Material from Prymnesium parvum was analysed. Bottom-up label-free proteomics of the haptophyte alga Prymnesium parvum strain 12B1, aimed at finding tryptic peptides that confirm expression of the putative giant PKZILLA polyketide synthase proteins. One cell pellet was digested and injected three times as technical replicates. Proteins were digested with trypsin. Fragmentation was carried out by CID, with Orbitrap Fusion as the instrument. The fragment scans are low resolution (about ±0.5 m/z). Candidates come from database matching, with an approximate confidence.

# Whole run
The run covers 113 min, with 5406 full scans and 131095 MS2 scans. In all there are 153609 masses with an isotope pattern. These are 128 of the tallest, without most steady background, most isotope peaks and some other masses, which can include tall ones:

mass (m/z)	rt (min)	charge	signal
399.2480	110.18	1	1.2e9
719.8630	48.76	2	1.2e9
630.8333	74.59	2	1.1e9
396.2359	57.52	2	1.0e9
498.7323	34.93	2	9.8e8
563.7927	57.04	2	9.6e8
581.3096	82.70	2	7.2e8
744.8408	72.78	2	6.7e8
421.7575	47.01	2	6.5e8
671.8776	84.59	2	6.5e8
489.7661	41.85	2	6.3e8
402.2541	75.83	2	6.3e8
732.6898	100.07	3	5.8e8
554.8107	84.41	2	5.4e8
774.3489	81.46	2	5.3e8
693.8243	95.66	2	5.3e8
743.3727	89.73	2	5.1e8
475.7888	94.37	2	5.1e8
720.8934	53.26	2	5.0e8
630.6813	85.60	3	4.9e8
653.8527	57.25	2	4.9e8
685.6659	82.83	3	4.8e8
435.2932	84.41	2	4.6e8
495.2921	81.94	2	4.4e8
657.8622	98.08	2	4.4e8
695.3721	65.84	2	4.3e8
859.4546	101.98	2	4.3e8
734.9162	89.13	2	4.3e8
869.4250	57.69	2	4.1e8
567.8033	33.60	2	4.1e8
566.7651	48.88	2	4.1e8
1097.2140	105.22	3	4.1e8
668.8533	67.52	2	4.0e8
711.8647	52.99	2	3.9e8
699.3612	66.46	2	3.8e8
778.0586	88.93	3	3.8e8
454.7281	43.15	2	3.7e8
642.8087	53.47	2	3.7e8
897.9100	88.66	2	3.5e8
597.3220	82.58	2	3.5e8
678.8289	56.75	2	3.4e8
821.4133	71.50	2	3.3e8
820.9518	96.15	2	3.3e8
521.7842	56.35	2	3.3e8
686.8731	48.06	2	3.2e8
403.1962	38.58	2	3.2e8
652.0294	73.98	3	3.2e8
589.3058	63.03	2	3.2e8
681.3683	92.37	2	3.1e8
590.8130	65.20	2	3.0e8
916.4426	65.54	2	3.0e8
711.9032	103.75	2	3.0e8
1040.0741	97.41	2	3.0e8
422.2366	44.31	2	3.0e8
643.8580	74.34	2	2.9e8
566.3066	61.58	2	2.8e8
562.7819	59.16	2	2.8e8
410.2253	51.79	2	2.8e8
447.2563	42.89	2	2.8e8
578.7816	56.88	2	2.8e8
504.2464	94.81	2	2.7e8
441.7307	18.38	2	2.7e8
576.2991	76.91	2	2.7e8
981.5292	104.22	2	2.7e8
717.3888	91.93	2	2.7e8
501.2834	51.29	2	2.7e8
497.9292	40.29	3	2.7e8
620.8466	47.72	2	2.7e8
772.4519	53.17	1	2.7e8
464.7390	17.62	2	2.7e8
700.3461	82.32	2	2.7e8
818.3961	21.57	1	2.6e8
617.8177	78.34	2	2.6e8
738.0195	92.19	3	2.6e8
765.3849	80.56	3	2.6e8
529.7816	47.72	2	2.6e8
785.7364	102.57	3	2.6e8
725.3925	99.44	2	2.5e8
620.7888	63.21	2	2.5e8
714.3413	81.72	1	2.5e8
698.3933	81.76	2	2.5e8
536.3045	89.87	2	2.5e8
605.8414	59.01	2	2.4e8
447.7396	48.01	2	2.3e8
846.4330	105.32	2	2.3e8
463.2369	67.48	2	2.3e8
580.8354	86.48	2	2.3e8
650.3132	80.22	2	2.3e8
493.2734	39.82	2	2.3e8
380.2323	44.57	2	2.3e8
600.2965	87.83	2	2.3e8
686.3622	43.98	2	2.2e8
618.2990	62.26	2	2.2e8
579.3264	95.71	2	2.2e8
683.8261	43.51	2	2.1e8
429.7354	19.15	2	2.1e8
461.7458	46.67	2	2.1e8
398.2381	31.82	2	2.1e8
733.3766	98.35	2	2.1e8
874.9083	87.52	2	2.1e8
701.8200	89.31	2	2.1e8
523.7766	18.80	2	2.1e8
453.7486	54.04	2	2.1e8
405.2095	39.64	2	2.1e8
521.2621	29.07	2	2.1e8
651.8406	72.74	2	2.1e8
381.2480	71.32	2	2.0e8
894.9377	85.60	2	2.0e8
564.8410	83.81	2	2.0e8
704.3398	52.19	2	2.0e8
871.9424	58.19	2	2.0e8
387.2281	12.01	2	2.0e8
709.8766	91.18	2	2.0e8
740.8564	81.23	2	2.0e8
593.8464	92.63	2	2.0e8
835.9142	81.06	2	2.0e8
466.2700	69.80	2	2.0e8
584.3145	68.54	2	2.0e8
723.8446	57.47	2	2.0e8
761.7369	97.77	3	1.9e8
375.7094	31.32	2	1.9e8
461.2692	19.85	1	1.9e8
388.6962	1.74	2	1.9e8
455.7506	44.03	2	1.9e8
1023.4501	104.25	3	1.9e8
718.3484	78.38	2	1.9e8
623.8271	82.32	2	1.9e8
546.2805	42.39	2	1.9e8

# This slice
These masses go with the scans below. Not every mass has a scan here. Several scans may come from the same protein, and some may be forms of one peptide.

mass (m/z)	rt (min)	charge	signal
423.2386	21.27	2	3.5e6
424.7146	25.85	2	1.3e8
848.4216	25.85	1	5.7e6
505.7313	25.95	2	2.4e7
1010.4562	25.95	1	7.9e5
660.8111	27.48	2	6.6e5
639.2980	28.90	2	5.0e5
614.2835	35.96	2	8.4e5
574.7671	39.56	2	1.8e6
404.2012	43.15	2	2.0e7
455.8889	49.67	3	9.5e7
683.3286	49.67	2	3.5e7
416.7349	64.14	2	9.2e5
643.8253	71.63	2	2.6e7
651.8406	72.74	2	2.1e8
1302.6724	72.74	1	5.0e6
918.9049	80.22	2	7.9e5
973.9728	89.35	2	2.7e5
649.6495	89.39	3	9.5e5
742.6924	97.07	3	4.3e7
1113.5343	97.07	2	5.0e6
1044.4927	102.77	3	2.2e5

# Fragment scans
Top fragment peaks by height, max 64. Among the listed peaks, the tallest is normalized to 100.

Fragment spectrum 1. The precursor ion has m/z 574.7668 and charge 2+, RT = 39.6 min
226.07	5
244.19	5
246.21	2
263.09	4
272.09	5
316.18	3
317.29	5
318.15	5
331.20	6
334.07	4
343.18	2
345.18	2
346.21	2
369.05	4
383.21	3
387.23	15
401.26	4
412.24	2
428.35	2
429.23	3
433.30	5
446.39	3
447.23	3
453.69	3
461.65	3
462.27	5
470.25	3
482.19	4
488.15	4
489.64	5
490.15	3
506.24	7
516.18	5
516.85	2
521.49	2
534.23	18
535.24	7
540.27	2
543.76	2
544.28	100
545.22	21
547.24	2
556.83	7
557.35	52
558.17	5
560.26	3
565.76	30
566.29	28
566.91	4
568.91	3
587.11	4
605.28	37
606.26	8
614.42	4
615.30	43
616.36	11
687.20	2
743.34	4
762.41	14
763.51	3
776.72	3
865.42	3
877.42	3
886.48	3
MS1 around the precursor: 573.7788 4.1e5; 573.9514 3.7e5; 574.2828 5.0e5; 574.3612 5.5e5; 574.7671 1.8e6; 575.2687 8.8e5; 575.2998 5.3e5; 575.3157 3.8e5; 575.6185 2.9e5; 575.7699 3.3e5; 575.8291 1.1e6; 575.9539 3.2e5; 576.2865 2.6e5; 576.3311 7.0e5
Sequences that fit: {"VGDDFAPTNGR": "99%"}
Fragment matches: 244.19 -> a3, 272.09 -> b3, 346.21 -> y3, 387.23 -> b4, 429.23 -> y4-H2O, 447.23 -> y4, 506.24 -> a5, 516.18 -> b5-H2O, 534.23 -> b5, 535.24 -> b5 M+1, 544.28 -> y5, 545.22 -> y5 M+1, 565.76 -> p-H2O²⁺, 605.28 -> b6, 606.26 -> b6 M+1, 615.30 -> y6, 616.36 -> y6 M+1, 762.41 -> y7, 763.51 -> y7 M+1, 877.42 -> y8

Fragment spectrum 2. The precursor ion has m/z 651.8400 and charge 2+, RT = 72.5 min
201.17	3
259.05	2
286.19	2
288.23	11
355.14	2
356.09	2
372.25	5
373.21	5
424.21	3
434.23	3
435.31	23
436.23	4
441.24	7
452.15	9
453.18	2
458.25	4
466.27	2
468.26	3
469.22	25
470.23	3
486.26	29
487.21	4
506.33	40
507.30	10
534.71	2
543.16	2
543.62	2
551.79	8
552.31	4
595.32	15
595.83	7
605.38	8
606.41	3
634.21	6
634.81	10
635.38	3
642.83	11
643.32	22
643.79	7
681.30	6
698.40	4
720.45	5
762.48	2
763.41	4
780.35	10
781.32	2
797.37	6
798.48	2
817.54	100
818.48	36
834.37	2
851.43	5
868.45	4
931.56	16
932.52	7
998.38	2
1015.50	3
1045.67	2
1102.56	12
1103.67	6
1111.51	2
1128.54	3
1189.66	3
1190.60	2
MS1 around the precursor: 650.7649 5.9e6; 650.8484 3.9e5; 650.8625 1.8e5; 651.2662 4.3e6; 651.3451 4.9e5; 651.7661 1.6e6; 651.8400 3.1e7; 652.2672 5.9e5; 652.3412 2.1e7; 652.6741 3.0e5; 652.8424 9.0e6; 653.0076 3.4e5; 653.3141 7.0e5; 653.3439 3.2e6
Sequences that fit: {"ISGNNPDVAFLR": "99%"}
Fragment matches: 201.17 -> b2, 288.23 -> y2, 355.14 -> b4-NH3, 372.25 -> b4, 435.31 -> y3, 436.23 -> y3 M+1, 458.25 -> a5, 466.27 -> y8²⁺, 468.26 -> b5-H2O, 469.22 -> b5-NH3, 470.23 -> b5-NH3 M+1, 486.26 -> b5, 487.21 -> b5 M+1, 506.33 -> y4, 507.30 -> y4 M+1, 551.79 -> y10²⁺, 595.32 -> y11²⁺, 605.38 -> y5, 606.41 -> y5 M+1, 642.83 -> p-H2O²⁺, 681.30 -> b7-NH3, 698.40 -> b7, 720.45 -> y6, 780.35 -> b8-NH3, 781.32 -> b8-NH3 M+1, 797.37 -> b8, 798.48 -> b8 M+1, 817.54 -> y7, 818.48 -> y7 M+1, 851.43 -> b9-NH3, 868.45 -> b9, 931.56 -> y8, 932.52 -> y8 M+1, 1015.50 -> b10, 1045.67 -> y9, 1102.56 -> y10, 1103.67 -> y10 M+1, 1111.51 -> b11-NH3, 1128.54 -> b11, 1189.66 -> y11, 1190.60 -> y11 M+1

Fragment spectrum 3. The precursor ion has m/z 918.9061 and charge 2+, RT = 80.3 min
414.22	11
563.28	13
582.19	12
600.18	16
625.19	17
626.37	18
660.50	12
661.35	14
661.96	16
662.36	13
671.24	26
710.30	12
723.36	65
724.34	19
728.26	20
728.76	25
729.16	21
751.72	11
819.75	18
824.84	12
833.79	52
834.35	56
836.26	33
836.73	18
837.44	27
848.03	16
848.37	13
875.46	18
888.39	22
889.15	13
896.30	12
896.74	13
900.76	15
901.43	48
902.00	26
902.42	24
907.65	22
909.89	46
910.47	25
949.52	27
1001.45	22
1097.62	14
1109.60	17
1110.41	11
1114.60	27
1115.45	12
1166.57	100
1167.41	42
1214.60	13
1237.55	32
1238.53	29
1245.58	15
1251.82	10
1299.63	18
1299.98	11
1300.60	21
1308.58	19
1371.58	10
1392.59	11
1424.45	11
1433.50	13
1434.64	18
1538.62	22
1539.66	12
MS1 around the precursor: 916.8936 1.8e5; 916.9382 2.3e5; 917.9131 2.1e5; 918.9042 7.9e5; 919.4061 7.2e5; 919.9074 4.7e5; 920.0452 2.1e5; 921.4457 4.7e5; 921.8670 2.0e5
Sequences that fit: {"AAGVDDAAGC(cam)LLC(cam)DDSVK": "99%"}
Fragment matches: 414.22 -> b5, 563.28 -> y5, 582.19 -> b7-H2O, 600.18 -> b7, 671.24 -> b8, 710.30 -> b9-H2O, 723.36 -> y6, 724.34 -> y6 M+1, 728.26 -> b9, 836.26 -> y7, 848.03 -> y16²⁺, 888.39 -> b10, 909.89 -> p-H2O²⁺, 949.52 -> y8, 1001.45 -> b11, 1109.60 -> y9, 1110.41 -> y9 M+1, 1114.60 -> b12, 1115.45 -> b12 M+1, 1166.57 -> y10, 1167.41 -> y10 M+1, 1237.55 -> y11, 1238.53 -> y11 M+1, 1308.58 -> y12, 1371.58 -> b14-H2O, 1538.62 -> y14, 1539.66 -> y14 M+1

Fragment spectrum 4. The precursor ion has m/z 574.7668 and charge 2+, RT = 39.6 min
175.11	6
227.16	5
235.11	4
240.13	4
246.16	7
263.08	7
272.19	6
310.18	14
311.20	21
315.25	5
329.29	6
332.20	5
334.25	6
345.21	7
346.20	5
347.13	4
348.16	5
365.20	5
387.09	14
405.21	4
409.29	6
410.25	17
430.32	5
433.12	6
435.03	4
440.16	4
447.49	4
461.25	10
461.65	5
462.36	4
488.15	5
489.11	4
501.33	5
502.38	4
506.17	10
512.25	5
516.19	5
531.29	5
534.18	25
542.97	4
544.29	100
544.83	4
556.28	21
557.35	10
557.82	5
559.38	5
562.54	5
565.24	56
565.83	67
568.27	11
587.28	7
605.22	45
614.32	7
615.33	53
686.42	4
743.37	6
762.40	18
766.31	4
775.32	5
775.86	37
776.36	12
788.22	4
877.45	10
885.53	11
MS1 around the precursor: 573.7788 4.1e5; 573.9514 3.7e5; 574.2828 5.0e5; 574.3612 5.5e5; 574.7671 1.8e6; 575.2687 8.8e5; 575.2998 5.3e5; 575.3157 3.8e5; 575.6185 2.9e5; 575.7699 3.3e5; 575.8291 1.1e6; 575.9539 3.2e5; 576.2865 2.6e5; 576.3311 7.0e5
The same precursor as scan 1 and at about the same time. Shared peaks include that scan's b4, b5, b6, y3, y5, y6, y7 and y8.
Sequences that fit: {"VGDDFAPTNGR": "99%"}
Fragment matches: 175.11 -> y1, 272.19 -> b3, 346.20 -> y3, 387.09 -> b4, 516.19 -> b5-H2O, 534.18 -> b5, 544.29 -> y5, 565.83 -> p-H2O²⁺, 587.28 -> b6-H2O, 605.22 -> b6, 615.33 -> y6, 762.40 -> y7, 877.45 -> y8

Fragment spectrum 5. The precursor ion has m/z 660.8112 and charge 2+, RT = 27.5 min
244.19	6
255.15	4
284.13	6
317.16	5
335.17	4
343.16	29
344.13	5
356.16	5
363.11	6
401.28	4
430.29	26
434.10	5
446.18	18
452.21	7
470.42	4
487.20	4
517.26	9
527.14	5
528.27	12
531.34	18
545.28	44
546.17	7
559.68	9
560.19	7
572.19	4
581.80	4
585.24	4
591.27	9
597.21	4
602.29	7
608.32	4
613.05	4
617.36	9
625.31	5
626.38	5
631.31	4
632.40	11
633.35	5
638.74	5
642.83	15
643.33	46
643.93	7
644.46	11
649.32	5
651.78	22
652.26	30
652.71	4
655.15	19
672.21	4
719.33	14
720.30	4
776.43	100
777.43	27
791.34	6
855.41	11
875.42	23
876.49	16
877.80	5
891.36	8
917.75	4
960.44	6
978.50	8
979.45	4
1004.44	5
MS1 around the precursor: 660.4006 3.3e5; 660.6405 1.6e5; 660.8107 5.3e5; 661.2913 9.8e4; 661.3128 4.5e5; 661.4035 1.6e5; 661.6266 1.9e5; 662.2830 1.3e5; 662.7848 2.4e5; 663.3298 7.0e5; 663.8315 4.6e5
Sequences that fit: {"MANEVGSTTSPAR": "99%"}
Fragment matches: 317.16 -> b3, 343.16 -> y3, 430.29 -> y4, 446.18 -> b4, 517.26 -> a5, 528.27 -> b5-NH3, 531.34 -> y5, 545.28 -> b5, 546.17 -> b5 M+1, 585.24 -> b6-NH3, 602.29 -> b6, 632.40 -> y6, 633.35 -> y6 M+1, 651.78 -> p-H2O²⁺, 672.21 -> b7-NH3, 719.33 -> y7, 720.30 -> y7 M+1, 776.43 -> y8, 777.43 -> y8 M+1, 875.42 -> y9, 876.49 -> y9 M+1, 891.36 -> b9, 960.44 -> b10-H2O, 978.50 -> b10, 979.45 -> b10 M+1

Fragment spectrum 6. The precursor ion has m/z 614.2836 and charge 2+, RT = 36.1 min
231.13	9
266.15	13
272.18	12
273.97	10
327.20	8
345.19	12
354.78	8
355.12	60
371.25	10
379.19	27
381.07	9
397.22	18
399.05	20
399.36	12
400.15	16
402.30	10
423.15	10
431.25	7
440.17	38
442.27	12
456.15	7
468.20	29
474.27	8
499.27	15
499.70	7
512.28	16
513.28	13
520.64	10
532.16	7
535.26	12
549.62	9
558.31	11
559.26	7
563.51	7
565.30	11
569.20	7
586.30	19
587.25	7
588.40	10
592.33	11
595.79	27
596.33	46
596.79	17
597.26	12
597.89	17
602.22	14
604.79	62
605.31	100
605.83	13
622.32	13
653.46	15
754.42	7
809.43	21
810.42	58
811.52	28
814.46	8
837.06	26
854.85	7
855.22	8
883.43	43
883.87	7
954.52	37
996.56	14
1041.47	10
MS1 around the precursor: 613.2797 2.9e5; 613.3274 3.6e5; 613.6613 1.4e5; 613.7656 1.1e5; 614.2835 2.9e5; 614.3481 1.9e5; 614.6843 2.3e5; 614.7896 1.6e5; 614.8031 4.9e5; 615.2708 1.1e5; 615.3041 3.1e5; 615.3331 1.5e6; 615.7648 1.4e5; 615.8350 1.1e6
Sequences that fit: {"LC(cam)AETGQSSFK": "99%"}
Fragment matches: 273.97 -> b2, 327.20 -> b3-H2O or y6²⁺, 345.19 -> b3, 381.07 -> y3, 442.27 -> y8²⁺, 456.15 -> b4-H2O, 468.20 -> y4, 474.27 -> b4, 596.33 -> y5, 605.31 -> p-H2O²⁺, 653.46 -> y6, 754.42 -> y7, 883.43 -> y8, 954.52 -> y9

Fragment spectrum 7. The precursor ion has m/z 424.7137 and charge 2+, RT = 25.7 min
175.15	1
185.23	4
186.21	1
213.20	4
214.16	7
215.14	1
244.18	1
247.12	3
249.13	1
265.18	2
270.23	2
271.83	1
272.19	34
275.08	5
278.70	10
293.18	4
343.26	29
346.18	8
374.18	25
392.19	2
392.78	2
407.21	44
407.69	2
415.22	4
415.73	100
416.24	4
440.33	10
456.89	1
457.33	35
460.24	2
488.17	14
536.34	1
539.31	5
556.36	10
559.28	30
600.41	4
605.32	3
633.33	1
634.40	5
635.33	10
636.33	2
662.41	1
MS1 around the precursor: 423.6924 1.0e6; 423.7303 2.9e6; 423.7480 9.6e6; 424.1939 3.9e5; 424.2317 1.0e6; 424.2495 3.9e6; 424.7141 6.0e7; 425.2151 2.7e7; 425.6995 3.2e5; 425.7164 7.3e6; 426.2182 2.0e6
Sequences that fit: {"EYVNAPR": "99%"}
Fragment matches: 175.15 -> y1, 265.18 -> a2, 272.19 -> y2, 275.08 -> b2-H2O, 278.70 -> y5²⁺, 293.18 -> b2, 343.26 -> y3, 374.18 -> b3-H2O, 415.73 -> p-H2O²⁺, 440.33 -> y4-NH3, 457.33 -> y4, 488.17 -> b4-H2O, 539.31 -> y5-NH3, 556.36 -> y5, 559.28 -> b5-H2O

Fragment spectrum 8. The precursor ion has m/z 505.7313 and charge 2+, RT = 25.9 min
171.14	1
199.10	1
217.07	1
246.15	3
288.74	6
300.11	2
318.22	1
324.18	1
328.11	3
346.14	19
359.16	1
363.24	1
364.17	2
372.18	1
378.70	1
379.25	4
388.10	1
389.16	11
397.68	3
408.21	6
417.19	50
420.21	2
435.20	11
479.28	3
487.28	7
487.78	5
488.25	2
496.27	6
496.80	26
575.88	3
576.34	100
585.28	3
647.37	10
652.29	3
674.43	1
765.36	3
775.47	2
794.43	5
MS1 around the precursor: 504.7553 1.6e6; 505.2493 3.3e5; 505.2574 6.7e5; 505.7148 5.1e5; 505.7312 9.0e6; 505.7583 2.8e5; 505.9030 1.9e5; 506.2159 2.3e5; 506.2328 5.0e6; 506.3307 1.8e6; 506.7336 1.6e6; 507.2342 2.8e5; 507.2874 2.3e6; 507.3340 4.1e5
Sequences that fit: {"ESFAPAGM(ox)GK": "99%"}
Fragment matches: 288.74 -> y6²⁺, 346.14 -> b3-H2O, 364.17 -> b3, 397.68 -> y8²⁺, 408.21 -> y4, 417.19 -> b4-H2O, 435.20 -> b4, 479.28 -> y5, 496.80 -> p-H2O²⁺, 576.34 -> y6, 585.28 -> b6-H2O, 647.37 -> y7, 794.43 -> y8

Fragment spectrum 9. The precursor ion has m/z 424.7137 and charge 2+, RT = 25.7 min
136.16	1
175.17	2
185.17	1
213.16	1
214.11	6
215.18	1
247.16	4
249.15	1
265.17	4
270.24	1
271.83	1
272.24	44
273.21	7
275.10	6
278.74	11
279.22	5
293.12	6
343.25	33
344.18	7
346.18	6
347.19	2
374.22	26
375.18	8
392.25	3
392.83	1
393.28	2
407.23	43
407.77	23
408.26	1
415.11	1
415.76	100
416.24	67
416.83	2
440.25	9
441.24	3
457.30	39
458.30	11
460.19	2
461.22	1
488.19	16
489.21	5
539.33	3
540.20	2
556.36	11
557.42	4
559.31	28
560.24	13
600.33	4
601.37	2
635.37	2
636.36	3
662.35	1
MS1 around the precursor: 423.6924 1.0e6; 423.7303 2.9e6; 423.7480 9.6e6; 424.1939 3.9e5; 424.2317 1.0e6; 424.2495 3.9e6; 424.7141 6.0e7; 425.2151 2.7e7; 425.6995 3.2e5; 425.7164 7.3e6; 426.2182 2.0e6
Same precursor as scan 7 and at about the same time. The peaks in common include scan 7's b2, y1, y2, y3, y4, y5 and y5²⁺.
Sequences that fit: {"EYVNAPR": "99%"}
Fragment matches: 175.17 -> y1, 265.17 -> a2, 272.24 -> y2, 275.10 -> b2-H2O, 278.74 -> y5²⁺, 293.12 -> b2, 343.25 -> y3, 374.22 -> b3-H2O, 392.25 -> b3, 415.76 -> p-H2O²⁺, 440.25 -> y4-NH3, 441.24 -> y4-NH3 M+1, 457.30 -> y4, 458.30 -> y4 M+1, 488.19 -> b4-H2O, 539.33 -> y5-NH3, 556.36 -> y5, 557.42 -> y5 M+1, 559.31 -> b5-H2O

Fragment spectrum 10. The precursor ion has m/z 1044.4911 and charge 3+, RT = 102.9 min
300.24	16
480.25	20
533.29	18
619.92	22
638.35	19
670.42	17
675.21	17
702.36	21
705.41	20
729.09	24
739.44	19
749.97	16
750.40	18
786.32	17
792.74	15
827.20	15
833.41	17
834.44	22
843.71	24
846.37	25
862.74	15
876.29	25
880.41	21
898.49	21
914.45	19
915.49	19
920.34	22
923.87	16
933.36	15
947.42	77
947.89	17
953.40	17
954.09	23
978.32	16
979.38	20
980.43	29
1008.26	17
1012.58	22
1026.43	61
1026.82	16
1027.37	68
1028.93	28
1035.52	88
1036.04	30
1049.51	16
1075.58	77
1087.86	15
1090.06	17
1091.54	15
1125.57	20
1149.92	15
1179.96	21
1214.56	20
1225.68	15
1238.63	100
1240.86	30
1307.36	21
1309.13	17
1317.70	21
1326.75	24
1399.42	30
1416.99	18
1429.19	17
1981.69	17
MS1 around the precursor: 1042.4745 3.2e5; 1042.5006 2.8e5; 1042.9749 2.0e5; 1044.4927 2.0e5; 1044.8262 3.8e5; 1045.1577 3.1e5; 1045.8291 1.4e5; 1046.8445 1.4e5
Sequences that fit: {"APPTIPHTVFLDC(cam)DDTLYQNQWATAEK": "90%"}
Fragment matches: 480.25 -> b5, 619.92 -> y10²⁺, 705.41 -> y6, 833.41 -> y7, 914.45 -> b9, 947.42 -> y8, 947.89 -> b17²⁺, 979.38 -> y16²⁺, 1027.37 -> y17-H2O²⁺ or y17-NH3²⁺, 1028.93 -> b18²⁺, 1035.52 -> y17²⁺, 1075.58 -> y9, 1149.92 -> b20²⁺ or y19-H2O²⁺, 1214.56 -> b21²⁺, 1238.63 -> y10, 1307.36 -> b22²⁺, 1317.70 -> y22-H2O²⁺, 1326.75 -> y22²⁺

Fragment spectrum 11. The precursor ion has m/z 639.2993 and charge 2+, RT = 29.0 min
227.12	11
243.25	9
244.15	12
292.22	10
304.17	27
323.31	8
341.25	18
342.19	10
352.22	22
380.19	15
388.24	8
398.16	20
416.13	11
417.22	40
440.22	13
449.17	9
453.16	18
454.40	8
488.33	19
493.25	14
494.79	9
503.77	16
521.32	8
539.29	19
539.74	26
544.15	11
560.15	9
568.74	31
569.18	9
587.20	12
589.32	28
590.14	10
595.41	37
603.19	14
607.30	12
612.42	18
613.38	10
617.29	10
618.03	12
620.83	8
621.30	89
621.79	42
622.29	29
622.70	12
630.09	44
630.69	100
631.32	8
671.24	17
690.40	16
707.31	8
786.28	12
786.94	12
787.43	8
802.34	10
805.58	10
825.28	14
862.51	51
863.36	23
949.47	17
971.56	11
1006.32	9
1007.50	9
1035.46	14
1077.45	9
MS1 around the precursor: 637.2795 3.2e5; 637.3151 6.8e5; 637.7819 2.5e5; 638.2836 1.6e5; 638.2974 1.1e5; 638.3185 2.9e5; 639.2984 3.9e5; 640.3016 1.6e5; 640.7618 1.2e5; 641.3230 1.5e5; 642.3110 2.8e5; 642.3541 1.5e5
Sequences that fit: {"EAAGSGDTTALER": "99%"}
Fragment matches: 244.15 -> a3, 304.17 -> y2, 388.24 -> a5, 398.16 -> b5-H2O, 416.13 -> b5, 417.22 -> y3, 488.33 -> y4, 503.77 -> y10²⁺, 539.29 -> y11²⁺, 589.32 -> y5, 590.14 -> y5 M+1, 630.69 -> p-H2O²⁺, 671.24 -> b8-H2O, 690.40 -> y6, 862.51 -> y8, 863.36 -> y8 M+1, 949.47 -> y9, 1077.45 -> y11

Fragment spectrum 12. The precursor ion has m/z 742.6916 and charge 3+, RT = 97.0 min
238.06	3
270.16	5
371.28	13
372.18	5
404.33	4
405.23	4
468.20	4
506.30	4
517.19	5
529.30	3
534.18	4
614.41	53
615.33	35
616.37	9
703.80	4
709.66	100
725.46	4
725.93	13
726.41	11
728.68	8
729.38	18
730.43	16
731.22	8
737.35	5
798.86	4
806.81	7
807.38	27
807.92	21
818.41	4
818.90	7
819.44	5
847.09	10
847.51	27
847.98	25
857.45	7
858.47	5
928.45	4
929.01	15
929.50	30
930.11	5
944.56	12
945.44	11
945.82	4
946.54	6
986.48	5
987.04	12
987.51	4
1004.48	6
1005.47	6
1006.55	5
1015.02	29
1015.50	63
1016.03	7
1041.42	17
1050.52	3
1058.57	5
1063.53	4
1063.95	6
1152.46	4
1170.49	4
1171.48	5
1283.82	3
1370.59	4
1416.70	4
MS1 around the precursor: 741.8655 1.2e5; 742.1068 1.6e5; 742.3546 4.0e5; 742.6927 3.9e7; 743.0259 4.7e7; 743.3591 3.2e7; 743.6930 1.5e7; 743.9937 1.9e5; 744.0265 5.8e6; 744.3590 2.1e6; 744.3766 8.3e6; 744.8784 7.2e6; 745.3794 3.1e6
Sequences that fit: {"TPGDYGWGTSFLSKDPIAADK": "99%"}
Fragment matches: 238.06 -> b3-H2O, 371.28 -> b4, 404.33 -> y4, 506.30 -> a5, 529.30 -> y10²⁺, 534.18 -> b5, 614.41 -> y6, 725.46 -> y14²⁺, 729.38 -> y7, 818.41 -> y15²⁺, 857.45 -> y8, 928.45 -> y17²⁺, 944.56 -> y9, 1004.48 -> b10-H2O

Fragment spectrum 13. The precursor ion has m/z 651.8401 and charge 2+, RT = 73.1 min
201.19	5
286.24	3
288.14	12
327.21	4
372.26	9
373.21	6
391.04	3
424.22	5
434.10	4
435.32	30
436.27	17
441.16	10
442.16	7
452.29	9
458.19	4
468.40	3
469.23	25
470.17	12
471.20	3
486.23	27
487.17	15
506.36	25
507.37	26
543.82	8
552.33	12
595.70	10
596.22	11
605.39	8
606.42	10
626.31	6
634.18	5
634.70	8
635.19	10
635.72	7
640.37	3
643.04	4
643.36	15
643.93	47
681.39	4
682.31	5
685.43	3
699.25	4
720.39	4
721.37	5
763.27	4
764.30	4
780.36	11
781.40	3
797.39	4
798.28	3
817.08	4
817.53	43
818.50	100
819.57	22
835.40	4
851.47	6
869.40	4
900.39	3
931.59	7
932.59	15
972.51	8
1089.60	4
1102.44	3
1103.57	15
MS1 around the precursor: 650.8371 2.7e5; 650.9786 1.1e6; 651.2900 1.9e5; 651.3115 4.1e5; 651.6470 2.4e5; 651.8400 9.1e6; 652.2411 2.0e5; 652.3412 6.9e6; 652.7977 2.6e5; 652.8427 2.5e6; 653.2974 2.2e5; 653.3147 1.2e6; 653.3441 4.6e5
Same precursor as scan 2. Shared peaks include scan 2's b8, y2, y3, y4, y5, y6, y7 and y8.
Sequences that fit: {"ISGNNPDVAFLR": "99%"}
Fragment matches: 201.19 -> b2, 288.14 -> y2, 372.26 -> b4, 435.32 -> y3, 458.19 -> a5, 468.40 -> b5-H2O, 469.23 -> b5-NH3, 486.23 -> b5, 506.36 -> y4, 605.39 -> y5, 643.04 -> p-H2O²⁺, 681.39 -> b7-NH3, 720.39 -> y6, 780.36 -> b8-NH3, 781.40 -> b8-NH3 M+1, 797.39 -> b8, 817.53 -> y7, 851.47 -> b9-NH3, 931.59 -> y8

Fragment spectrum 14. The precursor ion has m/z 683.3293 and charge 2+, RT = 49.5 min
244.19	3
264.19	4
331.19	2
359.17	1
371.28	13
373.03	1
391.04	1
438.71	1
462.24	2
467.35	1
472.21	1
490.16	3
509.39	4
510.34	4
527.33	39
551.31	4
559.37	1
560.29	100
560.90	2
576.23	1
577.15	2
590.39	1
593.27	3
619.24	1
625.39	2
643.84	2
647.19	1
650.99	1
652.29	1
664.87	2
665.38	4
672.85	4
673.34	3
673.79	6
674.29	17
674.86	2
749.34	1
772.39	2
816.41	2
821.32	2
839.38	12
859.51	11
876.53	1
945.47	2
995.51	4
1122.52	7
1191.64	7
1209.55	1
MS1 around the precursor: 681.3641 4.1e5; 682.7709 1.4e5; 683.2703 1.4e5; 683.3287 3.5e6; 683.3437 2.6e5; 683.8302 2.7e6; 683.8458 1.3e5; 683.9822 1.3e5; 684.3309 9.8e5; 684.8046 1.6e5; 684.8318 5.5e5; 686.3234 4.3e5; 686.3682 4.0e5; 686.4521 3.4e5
Sequences that fit: {"MDSGVSFDRPVR": "99%"}
Fragment matches: 371.28 -> y3, 490.16 -> b5, 509.39 -> y4-H2O, 510.34 -> y4-NH3, 527.33 -> y4, 551.31 -> y10-H2O²⁺, 560.29 -> y10²⁺, 625.39 -> y5-NH3, 674.29 -> p-H2O²⁺, 821.32 -> b8-H2O, 839.38 -> b8, 859.51 -> y7-NH3, 995.51 -> b9, 1191.64 -> b11

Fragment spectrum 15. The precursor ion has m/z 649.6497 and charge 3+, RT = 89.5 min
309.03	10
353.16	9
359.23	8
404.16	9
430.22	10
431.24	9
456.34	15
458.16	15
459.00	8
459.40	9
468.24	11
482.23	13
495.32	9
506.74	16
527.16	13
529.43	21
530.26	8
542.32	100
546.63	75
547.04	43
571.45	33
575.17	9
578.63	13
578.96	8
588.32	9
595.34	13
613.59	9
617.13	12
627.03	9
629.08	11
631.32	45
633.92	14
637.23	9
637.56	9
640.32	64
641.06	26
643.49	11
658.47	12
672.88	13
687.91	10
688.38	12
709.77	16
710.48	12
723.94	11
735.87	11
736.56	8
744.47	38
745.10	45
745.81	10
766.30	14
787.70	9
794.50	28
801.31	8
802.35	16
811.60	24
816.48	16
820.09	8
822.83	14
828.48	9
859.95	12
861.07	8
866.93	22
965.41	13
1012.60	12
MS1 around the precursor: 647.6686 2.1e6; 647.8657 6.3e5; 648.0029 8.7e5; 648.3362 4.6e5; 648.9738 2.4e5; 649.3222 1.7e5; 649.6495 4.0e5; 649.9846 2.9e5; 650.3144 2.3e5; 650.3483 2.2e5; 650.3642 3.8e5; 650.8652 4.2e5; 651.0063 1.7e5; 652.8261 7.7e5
Sequences that fit: {"DVDEPREDYGLELLQR": "99%"}
Fragment matches: 529.43 -> y4, 530.26 -> y4 M+1, 658.47 -> y5, 709.77 -> b12²⁺, 745.10 -> y12²⁺, 766.30 -> b13²⁺, 822.83 -> b14²⁺, 828.48 -> y7, 866.93 -> y14²⁺

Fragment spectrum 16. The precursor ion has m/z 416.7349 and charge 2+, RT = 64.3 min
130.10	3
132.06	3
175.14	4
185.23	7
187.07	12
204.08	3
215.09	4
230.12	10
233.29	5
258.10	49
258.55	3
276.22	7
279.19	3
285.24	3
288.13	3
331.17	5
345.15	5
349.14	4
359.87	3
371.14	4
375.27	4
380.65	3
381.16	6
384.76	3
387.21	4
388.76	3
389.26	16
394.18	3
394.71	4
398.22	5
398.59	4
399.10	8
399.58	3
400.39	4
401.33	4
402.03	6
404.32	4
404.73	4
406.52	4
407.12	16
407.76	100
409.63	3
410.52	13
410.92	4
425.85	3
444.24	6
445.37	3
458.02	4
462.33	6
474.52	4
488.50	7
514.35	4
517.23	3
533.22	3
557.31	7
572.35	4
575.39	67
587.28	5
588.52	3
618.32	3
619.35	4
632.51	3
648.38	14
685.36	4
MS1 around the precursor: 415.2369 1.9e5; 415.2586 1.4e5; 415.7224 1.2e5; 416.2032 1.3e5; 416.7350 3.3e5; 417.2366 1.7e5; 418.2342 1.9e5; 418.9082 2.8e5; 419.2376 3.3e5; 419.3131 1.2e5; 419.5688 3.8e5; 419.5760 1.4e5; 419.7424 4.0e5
Sequences that fit: {"AWSVLTR": "98%"}
Fragment matches: 175.14 -> y1, 230.12 -> a2, 258.10 -> b2, 276.22 -> y2, 345.15 -> b3, 389.26 -> y3, 407.76 -> p-H2O²⁺, 444.24 -> b4, 575.39 -> y5

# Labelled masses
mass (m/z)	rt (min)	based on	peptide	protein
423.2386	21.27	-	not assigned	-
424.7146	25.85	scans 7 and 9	EYVNAPR	Light harvesting protein (A0AB34IR02)
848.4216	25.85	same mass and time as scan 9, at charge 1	EYVNAPR	Light harvesting protein (A0AB34IR02)
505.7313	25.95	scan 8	ESFAPAGM(ox)GK	Light harvesting protein (A0AB34IR02)
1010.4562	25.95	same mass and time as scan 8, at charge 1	ESFAPAGM(ox)GK	Light harvesting protein (A0AB34IR02)
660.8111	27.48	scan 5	MANEVGSTTSPAR	Bicarbonate transporter-like transmembrane domain-containing protein (A0AB34JKX1)
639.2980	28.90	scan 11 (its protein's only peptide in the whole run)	EAAGSGDTTALER	Uncharacterized protein (A0AB34IJG9) (rests on one peptide)
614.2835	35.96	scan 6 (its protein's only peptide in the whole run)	LC(cam)AETGQSSFK	Amino acid transporter transmembrane domain-containing protein (A0AB34JAI7) (rests on one peptide)
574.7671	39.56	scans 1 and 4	VGDDFAPTNGR	Bicarbonate transporter-like transmembrane domain-containing protein (A0AB34JKX1)
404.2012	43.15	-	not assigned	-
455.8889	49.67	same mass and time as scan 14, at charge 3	MDSGVSFDRPVR	Light harvesting protein (A0AB34IR02)
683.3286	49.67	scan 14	MDSGVSFDRPVR	Light harvesting protein (A0AB34IR02)
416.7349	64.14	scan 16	AWSVLTR	Bicarbonate transporter-like transmembrane domain-containing protein (A0AB34JKX1)
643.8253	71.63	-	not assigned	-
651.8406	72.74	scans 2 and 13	ISGNNPDVAFLR	Light harvesting protein (A0AB34IR02)
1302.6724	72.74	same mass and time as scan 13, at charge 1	ISGNNPDVAFLR	Light harvesting protein (A0AB34IR02)
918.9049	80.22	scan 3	AAGVDDAAGC(cam)LLC(cam)DDSVK	Pyrimidine 5-nucleotidase (A0AB34JA07)
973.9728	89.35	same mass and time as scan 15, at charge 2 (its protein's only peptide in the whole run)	DVDEPREDYGLELLQR	Plastid lipid-associated protein/fibrillin conserved domain-containing protein (A0AB34IX23) (rests on one peptide)
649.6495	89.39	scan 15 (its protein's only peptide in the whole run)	DVDEPREDYGLELLQR	Plastid lipid-associated protein/fibrillin conserved domain-containing protein (A0AB34IX23) (rests on one peptide)
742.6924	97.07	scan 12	TPGDYGWGTSFLSKDPIAADK	Light harvesting protein (A0AB34IR02)
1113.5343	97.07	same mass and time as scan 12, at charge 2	TPGDYGWGTSFLSKDPIAADK	Light harvesting protein (A0AB34IR02)
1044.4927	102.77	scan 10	APPTIPHTVFLDC(cam)DDTLYQNQWATAEK	Pyrimidine 5-nucleotidase (A0AB34JA07)

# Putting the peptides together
- Scans 1, 4, 5 and 16: 3 peptides of Bicarbonate transporter-like transmembrane domain-containing protein (AB1Y20_017310, A0AB34JKX1). These scans cover residues 215-221, 270-280 and 543-555 of its 569 residues.
- Scans 2, 7, 8, 9, 12, 13 and 14: 5 peptides of Light harvesting protein (AB1Y20_008348, A0AB34IR02). These scans cover residues 28-56, 93-104 and 185-205 of its 240 residues.
- Scans 3 and 10: 2 peptides of Pyrimidine 5-nucleotidase (AB1Y20_003169, A0AB34JA07). These scans cover residues 2-28 and 157-174 of its 225 residues.